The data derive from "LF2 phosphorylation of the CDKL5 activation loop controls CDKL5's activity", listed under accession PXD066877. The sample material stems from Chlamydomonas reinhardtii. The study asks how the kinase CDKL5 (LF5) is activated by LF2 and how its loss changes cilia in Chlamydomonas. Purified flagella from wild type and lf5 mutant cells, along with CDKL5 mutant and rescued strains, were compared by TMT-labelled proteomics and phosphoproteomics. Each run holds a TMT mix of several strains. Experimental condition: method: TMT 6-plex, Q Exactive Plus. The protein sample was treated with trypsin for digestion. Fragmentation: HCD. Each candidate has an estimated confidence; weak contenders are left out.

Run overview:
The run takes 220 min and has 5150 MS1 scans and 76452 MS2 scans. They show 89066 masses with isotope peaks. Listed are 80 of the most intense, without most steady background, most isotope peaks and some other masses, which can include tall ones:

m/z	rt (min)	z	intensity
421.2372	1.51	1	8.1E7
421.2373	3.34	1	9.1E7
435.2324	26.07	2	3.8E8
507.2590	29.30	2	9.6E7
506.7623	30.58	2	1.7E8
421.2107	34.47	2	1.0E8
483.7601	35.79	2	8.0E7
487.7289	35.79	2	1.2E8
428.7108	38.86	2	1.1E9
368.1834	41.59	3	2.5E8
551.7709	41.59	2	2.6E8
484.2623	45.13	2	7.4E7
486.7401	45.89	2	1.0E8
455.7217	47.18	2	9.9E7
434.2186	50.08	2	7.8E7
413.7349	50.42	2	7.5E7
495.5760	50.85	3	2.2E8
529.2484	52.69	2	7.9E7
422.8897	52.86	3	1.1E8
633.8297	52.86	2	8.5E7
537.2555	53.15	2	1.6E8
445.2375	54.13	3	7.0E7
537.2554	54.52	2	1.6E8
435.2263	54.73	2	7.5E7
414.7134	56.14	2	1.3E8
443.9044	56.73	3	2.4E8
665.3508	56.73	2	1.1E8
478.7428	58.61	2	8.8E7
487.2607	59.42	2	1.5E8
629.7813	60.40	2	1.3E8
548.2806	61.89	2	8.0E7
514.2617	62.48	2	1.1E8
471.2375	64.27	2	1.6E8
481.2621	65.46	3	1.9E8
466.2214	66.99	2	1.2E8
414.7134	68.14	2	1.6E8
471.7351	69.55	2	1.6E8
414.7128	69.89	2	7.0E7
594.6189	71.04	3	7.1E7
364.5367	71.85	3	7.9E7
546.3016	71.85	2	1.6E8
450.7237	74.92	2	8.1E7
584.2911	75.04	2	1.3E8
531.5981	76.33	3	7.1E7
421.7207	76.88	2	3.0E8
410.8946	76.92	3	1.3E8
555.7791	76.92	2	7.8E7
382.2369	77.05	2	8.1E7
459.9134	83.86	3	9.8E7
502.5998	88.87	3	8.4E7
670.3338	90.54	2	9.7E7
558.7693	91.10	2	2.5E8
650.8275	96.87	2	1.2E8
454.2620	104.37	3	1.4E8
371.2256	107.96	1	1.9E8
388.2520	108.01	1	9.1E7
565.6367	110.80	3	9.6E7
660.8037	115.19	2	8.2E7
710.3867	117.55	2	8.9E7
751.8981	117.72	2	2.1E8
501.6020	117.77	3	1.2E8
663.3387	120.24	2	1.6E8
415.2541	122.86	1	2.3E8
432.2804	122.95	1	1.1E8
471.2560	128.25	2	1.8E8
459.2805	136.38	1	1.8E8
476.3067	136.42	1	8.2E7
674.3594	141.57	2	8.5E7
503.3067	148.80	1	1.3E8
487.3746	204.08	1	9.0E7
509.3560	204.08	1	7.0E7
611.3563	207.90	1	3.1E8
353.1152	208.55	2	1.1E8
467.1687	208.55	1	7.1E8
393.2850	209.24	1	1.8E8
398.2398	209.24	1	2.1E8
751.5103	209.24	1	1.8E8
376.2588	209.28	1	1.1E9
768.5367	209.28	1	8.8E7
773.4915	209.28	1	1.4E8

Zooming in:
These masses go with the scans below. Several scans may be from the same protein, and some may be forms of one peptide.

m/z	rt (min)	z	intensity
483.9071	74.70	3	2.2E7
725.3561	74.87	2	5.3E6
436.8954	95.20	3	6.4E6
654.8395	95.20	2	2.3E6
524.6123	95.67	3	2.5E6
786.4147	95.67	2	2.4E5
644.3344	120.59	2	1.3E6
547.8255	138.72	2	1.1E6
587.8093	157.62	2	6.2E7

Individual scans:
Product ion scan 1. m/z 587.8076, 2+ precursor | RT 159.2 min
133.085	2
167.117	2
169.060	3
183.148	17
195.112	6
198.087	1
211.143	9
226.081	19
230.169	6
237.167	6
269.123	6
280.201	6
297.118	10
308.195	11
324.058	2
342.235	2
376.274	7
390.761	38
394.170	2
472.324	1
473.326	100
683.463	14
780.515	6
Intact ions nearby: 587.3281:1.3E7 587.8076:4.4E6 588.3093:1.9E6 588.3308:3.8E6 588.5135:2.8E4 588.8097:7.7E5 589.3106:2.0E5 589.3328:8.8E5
Best candidate: (+42.01)-S(+79.97)GGAPPIPK(+229.16) (99%)
Source protein: RIB72 protein (CHLRE_02g091700v5, Q8LKK4)
Fragment matches:
y2	473.326
y5++	390.761
b3-H3PO4	226.081
int PI-CO	183.148
y4	683.463
int PPI	308.195
b4-H3PO4	297.118
int PI	211.143
y1	376.274
y5	780.515
int PP	195.112
tag ion	230.169
b2-H3PO4	169.060
y4++	342.235
int PP-CO	167.117
b5-H3PO4	394.170
b3	324.058

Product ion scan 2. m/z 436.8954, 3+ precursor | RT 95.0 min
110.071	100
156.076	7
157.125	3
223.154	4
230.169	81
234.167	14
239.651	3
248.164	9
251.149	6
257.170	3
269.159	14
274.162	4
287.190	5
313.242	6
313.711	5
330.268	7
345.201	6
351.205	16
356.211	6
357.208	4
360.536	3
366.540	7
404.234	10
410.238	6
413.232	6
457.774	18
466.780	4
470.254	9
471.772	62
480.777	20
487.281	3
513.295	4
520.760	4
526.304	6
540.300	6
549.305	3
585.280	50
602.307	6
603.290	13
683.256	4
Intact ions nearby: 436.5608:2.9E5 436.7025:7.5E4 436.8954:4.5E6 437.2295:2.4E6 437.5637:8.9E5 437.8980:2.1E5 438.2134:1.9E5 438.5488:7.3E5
Best candidate: (+229.16)-GS(+79.97)GGDK(+229.16)HL (99%)
Source protein: Protein kinase domain-containing protein (CHLRE_01g002550v5, A0A2K3E4T2)
Fragment matches:
imm. H	110.071
tag ion	230.169
b6-H3PO4++	471.772
b5-H3PO4	585.280
y2	269.159
p-H3PO4+++	404.234
b4-H3PO4	470.254
y2-H2O	251.149
b7-H3PO4++	540.300
b3-H3PO4	413.232
b2-H3PO4	356.211
y3++	313.711
b1	287.190
b6++	520.760
b5	683.256

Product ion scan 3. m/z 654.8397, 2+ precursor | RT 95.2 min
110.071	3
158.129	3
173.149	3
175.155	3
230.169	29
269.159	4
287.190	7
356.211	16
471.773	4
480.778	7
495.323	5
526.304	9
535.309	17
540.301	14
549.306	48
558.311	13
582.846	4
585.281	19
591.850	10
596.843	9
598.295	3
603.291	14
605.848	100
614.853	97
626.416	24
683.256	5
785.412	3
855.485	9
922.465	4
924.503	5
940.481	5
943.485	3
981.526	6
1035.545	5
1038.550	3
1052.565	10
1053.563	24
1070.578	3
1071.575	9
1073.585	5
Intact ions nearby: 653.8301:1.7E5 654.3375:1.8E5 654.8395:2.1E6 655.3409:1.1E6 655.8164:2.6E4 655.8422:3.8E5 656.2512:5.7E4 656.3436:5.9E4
The same neutral mass as scan 2, in a different charge state and at about the same time. The peaks in common include that scan's b1, b5 and y2.
Best candidate: (+229.16)-GS(+79.97)GGDK(+229.16)HL (99%)
Source protein: Protein kinase domain-containing protein (CHLRE_01g002550v5, A0A2K3E4T2)
Fragment matches:
p-H3PO4++	605.848
tag ion	230.169
y3	626.416
b5-H3PO4	585.281
b2-H3PO4	356.211
b7-H3PO4++	540.301
y6	855.485
b1	287.190
y7-H3PO4	924.503
b5	683.256
y2	269.159
b6-H3PO4++	471.773
imm. H	110.071

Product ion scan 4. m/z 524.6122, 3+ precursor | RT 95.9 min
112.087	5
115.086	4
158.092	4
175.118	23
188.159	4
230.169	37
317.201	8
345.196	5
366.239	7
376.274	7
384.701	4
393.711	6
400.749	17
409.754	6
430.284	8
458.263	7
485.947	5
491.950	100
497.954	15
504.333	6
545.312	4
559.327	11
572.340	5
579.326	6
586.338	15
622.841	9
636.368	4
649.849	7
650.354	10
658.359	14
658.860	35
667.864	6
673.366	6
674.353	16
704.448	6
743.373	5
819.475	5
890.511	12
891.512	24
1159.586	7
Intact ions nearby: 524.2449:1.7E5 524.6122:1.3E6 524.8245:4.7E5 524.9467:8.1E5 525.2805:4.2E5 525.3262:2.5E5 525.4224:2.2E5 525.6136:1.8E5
Best candidate: (+229.16)-SLEDS(+79.97)AK(+229.16)QR (99%)
Source protein: Protein kinase domain-containing protein (CHLRE_01g002550v5, A0A2K3E4T2)
Fragment matches:
p-H3PO4+++	491.950
tag ion	230.169
y1	175.118
y5-H3PO4++	400.749
b4	674.353
b7-H3PO4++	586.338
b3	559.327
b2	430.284
b1	317.201
y6-H3PO4++	458.263
y4++	366.239
y8-H3PO4++	579.326
imm. R-NH3	112.087
b5-H3PO4	743.373
y1-NH3	158.092

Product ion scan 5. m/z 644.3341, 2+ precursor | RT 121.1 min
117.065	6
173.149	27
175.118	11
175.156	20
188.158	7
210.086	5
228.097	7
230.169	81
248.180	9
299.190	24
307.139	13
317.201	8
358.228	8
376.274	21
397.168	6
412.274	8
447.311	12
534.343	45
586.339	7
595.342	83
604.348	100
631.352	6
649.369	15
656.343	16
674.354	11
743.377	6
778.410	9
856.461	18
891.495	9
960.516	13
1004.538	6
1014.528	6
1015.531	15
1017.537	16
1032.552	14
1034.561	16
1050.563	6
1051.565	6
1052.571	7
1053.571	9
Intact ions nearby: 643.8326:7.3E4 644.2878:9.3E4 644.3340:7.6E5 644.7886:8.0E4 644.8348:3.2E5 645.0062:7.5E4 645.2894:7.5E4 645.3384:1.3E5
Best candidate: (+229.16)-S(+79.97)LEDSAK(+229.16) (98%)
Source protein: Protein kinase domain-containing protein (CHLRE_01g002550v5, A0A2K3E4T2)
Fragment matches:
p-H3PO4++	595.342
tag ion	230.169
y3	534.343
y1	376.274
b4-H3PO4	656.343
y4	649.369
y2	447.311
y5	778.410
y6	891.495
b2-H3PO4	412.274
b5-H3PO4	743.377
b1	397.168

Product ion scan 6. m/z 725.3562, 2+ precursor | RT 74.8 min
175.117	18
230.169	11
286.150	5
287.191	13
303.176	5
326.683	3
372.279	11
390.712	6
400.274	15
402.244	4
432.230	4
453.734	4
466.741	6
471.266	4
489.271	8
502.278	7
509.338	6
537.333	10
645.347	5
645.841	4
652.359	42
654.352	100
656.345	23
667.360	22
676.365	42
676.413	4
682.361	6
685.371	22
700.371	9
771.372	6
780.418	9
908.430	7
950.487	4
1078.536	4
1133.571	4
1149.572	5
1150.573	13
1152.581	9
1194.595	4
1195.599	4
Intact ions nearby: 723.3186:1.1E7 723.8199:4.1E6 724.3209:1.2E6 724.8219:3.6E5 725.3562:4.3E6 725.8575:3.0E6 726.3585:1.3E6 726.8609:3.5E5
Best candidate: (+229.16)-GLHDQT(+79.97)SVQR (70%); (+229.16)-GLHDQTS(+79.97)VQR (30%)
The doubt is over which residue is modified.
Source protein: Protein kinase domain-containing protein (CHLRE_01g002550v5, A0A2K3E4T2)
Fragment matches (first sequence):
p-H3PO4++	676.365
b4	652.359
y1	175.117
b2	400.274
b1	287.191
a2	372.279
tag ion	230.169
b3	537.333
y6-H3PO4	700.371
b5	780.418
a3	509.338
b5++	390.712
y2	303.176
y2-NH3	286.150
y3	402.244
b7-H3PO4	950.487
y4-H2O	471.266
b6-H3PO4++	432.230

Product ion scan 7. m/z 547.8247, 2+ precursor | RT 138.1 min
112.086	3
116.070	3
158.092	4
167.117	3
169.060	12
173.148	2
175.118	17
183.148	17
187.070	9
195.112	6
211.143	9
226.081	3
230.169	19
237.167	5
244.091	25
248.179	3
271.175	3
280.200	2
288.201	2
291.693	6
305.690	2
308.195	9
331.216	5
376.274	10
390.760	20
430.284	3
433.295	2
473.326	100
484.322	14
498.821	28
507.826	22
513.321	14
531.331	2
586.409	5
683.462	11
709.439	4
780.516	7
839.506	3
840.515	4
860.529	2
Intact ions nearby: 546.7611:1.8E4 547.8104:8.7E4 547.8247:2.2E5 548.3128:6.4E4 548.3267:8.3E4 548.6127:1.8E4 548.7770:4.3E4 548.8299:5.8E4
Relative to scan 1, this peptide measures about 79.97 Da lighter. Shared peaks include scan 1's y1, y2, y4, y5 and y5++. Shifted by that mass: scan 1's b3 to 244.091.
Best candidate: (+42.01)-SGGAPPIPK(+229.16) (99%)
Source protein: RIB72 protein (CHLRE_02g091700v5, Q8LKK4)
Fragment matches:
y2	473.326
b3	244.091
y5++	390.760
tag ion	230.169
int PI-CO	183.148
b2-H2O	169.060
y4	683.462
y1	376.274
int PI	211.143
int PPI	308.195
b2	187.070
y5	780.516
int PP	195.112
y3	586.409
b3-H2O	226.081
int PP-CO	167.117

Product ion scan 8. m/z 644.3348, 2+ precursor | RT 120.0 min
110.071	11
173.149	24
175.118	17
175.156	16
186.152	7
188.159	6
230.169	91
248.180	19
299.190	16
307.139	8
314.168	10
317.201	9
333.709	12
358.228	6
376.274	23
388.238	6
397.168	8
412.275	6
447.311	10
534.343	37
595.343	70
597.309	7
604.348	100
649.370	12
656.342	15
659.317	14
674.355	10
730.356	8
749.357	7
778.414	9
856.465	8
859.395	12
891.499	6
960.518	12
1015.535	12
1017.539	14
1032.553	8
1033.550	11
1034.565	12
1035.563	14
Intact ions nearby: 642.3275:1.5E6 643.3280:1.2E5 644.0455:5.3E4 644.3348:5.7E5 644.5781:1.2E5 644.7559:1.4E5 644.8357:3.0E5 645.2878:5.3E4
The same precursor as scan 5. Shared peaks include that scan's b1, y1, y2, y3, y4, y5 and y6.
Best candidate: (+229.16)-S(+79.97)LEDSAK(+229.16) (98%)
Source protein: Protein kinase domain-containing protein (CHLRE_01g002550v5, A0A2K3E4T2)
Fragment matches:
tag ion	230.169
p-H3PO4++	595.343
y3	534.343
y1	376.274
b4-H3PO4	656.342
y4	649.370
y2	447.311
y5	778.414
b1	397.168
b2-H3PO4	412.275
y6	891.499

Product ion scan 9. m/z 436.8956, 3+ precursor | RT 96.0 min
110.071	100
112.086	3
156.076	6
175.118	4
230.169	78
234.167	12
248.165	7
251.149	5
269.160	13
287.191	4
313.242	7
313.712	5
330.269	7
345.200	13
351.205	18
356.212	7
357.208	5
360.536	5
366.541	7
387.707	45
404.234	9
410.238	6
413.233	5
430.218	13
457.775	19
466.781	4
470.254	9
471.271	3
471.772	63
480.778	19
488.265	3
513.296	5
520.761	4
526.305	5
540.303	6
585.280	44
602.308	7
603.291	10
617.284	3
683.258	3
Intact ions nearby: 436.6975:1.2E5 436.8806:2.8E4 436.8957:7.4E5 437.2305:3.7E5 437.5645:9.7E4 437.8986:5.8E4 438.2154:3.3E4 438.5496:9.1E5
The same neutral mass as scan 3, at another charge. Shared peaks include that scan's b1, b5 and y2.
Best candidate: (+229.16)-GS(+79.97)GGDK(+229.16)HL (99%)
Source protein: Protein kinase domain-containing protein (CHLRE_01g002550v5, A0A2K3E4T2)
Fragment matches:
imm. H	110.071
tag ion	230.169
b6-H3PO4++	471.772
b5-H3PO4	585.280
y2	269.160
b4-H3PO4	470.254
p-H3PO4+++	404.234
b2-H3PO4	356.212
b7-H3PO4++	540.303
y2-H2O	251.149
b3-H3PO4	413.233
y3++	313.712
b6++	520.761
b1	287.191
b5	683.258

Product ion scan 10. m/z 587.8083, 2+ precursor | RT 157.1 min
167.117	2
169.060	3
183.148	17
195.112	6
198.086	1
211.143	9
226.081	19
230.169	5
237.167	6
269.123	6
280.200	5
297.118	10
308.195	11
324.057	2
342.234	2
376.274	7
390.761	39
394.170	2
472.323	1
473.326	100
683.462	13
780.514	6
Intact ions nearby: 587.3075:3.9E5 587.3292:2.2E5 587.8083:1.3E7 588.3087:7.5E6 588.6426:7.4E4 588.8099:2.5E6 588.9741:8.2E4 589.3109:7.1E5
Same precursor as scan 1, but 2 min earlier. The peaks in common include scan 1's b3, y1, y2, y4, y4++, y5 and y5++.
Best candidate: (+42.01)-S(+79.97)GGAPPIPK(+229.16) (99%)
Source protein: RIB72 protein (CHLRE_02g091700v5, Q8LKK4)
Fragment matches:
y2	473.326
y5++	390.761
b3-H3PO4	226.081
int PI-CO	183.148
y4	683.462
int PPI	308.195
b4-H3PO4	297.118
int PI	211.143
y1	376.274
y5	780.514
int PP	195.112
tag ion	230.169
b2-H3PO4	169.060
int PP-CO	167.117
b5-H3PO4	394.170
y4++	342.234
b3	324.057

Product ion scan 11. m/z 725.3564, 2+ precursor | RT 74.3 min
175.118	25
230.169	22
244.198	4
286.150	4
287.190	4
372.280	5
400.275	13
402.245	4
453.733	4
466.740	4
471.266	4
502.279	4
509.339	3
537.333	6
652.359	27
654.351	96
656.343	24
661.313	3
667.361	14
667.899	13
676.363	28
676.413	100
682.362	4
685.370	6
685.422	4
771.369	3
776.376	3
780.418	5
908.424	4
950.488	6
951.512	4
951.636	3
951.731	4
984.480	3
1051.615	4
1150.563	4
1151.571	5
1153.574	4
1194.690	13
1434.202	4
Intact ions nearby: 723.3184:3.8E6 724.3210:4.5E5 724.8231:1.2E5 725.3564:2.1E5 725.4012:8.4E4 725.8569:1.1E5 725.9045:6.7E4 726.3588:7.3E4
Best candidate: (+229.16)-GLHDQTS(+79.97)VQR (95%)
Source protein: Protein kinase domain-containing protein (CHLRE_01g002550v5, A0A2K3E4T2)
Fragment matches:
p-H3PO4++	676.363
b4	652.359
y1	175.118
tag ion	230.169
b2	400.275
b3	537.333
b7-H3PO4	950.488
a2	372.280
b5	780.418
y4-H3PO4	471.266
b1	287.190
y2-NH3	286.150
y3	402.245
a3	509.339

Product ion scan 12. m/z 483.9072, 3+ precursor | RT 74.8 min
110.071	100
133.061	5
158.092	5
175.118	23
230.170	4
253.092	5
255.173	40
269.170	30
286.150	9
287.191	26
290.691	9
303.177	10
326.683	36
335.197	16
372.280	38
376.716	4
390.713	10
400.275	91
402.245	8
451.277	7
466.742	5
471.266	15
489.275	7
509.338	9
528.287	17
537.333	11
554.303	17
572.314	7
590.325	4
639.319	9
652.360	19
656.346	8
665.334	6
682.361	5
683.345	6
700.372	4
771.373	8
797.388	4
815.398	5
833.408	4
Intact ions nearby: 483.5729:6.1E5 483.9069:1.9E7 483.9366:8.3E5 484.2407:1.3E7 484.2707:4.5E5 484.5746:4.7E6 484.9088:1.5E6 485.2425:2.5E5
The same neutral mass as scan 11, at another charge and at about the same time. Recurring here: that scan's b1, b2, b3, b4, y1 and y3.
Best candidate: (+229.16)-GLHDQTS(+79.97)VQR (60%); (+229.16)-GLHDQT(+79.97)SVQR (40%)
The doubt is over which residue is modified.
Source protein: Protein kinase domain-containing protein (CHLRE_01g002550v5, A0A2K3E4T2)
Fragment matches (first sequence):
imm. H	110.071
b2	400.275
a2	372.280
b4++	326.683
b3++	269.170
b1	287.191
y1	175.118
b4	652.360
y4-H3PO4	471.266
b3	537.333
y2	303.177
b5++	390.713
a3	509.338
y2-NH3	286.150
y3	402.245
y5-H3PO4	572.314
int HD	253.092
y7-H3PO4	815.398
y1-NH3	158.092
y6-H3PO4	700.372
tag ion	230.170

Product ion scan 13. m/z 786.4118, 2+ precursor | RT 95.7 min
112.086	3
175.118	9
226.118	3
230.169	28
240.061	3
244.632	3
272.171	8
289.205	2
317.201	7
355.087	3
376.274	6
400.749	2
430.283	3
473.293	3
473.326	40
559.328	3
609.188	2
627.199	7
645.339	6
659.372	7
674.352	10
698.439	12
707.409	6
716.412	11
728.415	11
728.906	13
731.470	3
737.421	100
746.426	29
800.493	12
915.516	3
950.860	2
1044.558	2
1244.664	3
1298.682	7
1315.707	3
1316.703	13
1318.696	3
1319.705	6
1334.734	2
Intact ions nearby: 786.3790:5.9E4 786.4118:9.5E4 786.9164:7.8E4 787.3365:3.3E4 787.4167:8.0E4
The same neutral mass as scan 4, at another charge and at about the same time. Recurring here: scan 4's b1, b2, b3, b4 and y1.
Best candidate: (+229.16)-SLEDS(+79.97)AK(+229.16)QR (99%)
Source protein: Protein kinase domain-containing protein (CHLRE_01g002550v5, A0A2K3E4T2)
Fragment matches:
p-H3PO4++	737.421
tag ion	230.169
y5-H3PO4	800.493
b4	674.352
y1	175.118
b1	317.201
b3	559.328
y4	731.470
imm. R-NH3	112.086
y6-H3PO4	915.516
b2	430.283
y5-H3PO4++	400.749
a1	289.205
y7-H3PO4	1044.558

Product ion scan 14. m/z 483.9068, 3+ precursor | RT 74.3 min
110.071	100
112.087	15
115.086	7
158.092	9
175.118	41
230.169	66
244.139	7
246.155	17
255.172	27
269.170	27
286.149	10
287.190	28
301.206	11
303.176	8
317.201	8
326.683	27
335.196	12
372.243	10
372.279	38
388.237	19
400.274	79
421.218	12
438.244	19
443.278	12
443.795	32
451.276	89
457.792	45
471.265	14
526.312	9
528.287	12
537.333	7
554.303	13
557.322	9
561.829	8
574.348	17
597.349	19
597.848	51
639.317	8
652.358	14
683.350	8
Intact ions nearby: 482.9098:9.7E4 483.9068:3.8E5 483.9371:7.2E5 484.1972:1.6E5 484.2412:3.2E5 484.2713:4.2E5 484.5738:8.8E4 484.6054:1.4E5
The same neutral mass as scan 11, in a different charge state and at about the same time. Shared peaks include scan 11's b1, b2, b3, b4 and y1.
Best candidate: (+229.16)-GLHDQTS(+79.97)VQR (95%)
Source protein: Protein kinase domain-containing protein (CHLRE_01g002550v5, A0A2K3E4T2)
Fragment matches:
imm. H	110.071
b2	400.274
tag ion	230.169
y1	175.118
a2	372.279
b1	287.190
b3++	269.170
b4++	326.683
imm. R-NH3	112.087
y4-H3PO4	471.265
b4	652.358
y2-NH3	286.149
y1-NH3	158.092
y2	303.176
b3	537.333

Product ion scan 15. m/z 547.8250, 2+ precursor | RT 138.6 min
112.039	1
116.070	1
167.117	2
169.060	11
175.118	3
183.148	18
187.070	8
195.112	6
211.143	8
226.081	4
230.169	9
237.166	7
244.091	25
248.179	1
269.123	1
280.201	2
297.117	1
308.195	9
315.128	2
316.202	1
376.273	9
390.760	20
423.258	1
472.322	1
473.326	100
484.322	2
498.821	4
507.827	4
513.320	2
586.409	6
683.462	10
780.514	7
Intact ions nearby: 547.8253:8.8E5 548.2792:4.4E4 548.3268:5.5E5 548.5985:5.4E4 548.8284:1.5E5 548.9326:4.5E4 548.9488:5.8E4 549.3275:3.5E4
The same precursor as scan 7. Shared peaks include scan 7's b2, b3, y1, y2, y3, y4, y5 and y5++.
Best candidate: (+42.01)-SGGAPPIPK(+229.16) (99%)
Source protein: RIB72 protein (CHLRE_02g091700v5, Q8LKK4)
Fragment matches:
y2	473.326
b3	244.091
y5++	390.760
int PI-CO	183.148
b2-H2O	169.060
y4	683.462
tag ion	230.169
int PPI	308.195
y1	376.273
int PI	211.143
b2	187.070
y5	780.514
int PP	195.112
y3	586.409
b3-H2O	226.081
b4	315.128
int PP-CO	167.117
b4-H2O	297.117

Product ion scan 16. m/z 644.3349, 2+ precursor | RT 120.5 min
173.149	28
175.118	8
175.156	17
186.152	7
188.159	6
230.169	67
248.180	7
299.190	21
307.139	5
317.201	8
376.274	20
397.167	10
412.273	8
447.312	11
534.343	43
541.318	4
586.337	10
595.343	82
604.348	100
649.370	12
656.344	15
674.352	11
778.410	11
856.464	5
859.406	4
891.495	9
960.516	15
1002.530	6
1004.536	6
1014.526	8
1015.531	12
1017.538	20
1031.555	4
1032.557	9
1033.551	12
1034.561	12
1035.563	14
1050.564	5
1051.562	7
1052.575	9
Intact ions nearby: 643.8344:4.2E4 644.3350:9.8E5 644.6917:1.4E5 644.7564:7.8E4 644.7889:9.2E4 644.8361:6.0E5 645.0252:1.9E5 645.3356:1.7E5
The same precursor as scan 8. The peaks in common include that scan's b1, y1, y2, y3, y4, y5 and y6.
Best candidate: (+229.16)-S(+79.97)LEDSAK(+229.16) (98%)
Source protein: Protein kinase domain-containing protein (CHLRE_01g002550v5, A0A2K3E4T2)
Fragment matches:
p-H3PO4++	595.343
tag ion	230.169
y3	534.343
y1	376.274
b4-H3PO4	656.344
y4	649.370
y5	778.410
y2	447.312
b1	397.167
y6	891.495
b2-H3PO4	412.273
b3-H3PO4	541.318

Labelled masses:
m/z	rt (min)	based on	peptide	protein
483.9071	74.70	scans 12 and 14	(+229.16)-GLHDQTS(+79.97)VQR	Protein kinase domain-containing protein (A0A2K3E4T2)
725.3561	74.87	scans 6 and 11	(+229.16)-GLHDQTS(+79.97)VQR	Protein kinase domain-containing protein (A0A2K3E4T2)
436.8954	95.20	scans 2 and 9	(+229.16)-GS(+79.97)GGDK(+229.16)HL	Protein kinase domain-containing protein (A0A2K3E4T2)
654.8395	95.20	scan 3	(+229.16)-GS(+79.97)GGDK(+229.16)HL	Protein kinase domain-containing protein (A0A2K3E4T2)
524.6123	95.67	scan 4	(+229.16)-SLEDS(+79.97)AK(+229.16)QR	Protein kinase domain-containing protein (A0A2K3E4T2)
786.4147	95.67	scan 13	(+229.16)-SLEDS(+79.97)AK(+229.16)QR	Protein kinase domain-containing protein (A0A2K3E4T2)
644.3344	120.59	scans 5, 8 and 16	(+229.16)-S(+79.97)LEDSAK(+229.16)	Protein kinase domain-containing protein (A0A2K3E4T2)
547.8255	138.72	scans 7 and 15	(+42.01)-SGGAPPIPK(+229.16)	RIB72 protein (Q8LKK4)
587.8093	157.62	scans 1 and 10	(+42.01)-S(+79.97)GGAPPIPK(+229.16)	RIB72 protein (Q8LKK4)

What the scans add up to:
- Scans 2, 3, 4, 5, 6, 8, 9, 11, 12, 13, 14 and 16: 4 peptides of Protein kinase domain-containing protein (CHLRE_01g002550v5, A0A2K3E4T2). These scans cover residues 37-45, 51-60 and 386-393 of its 393 residues.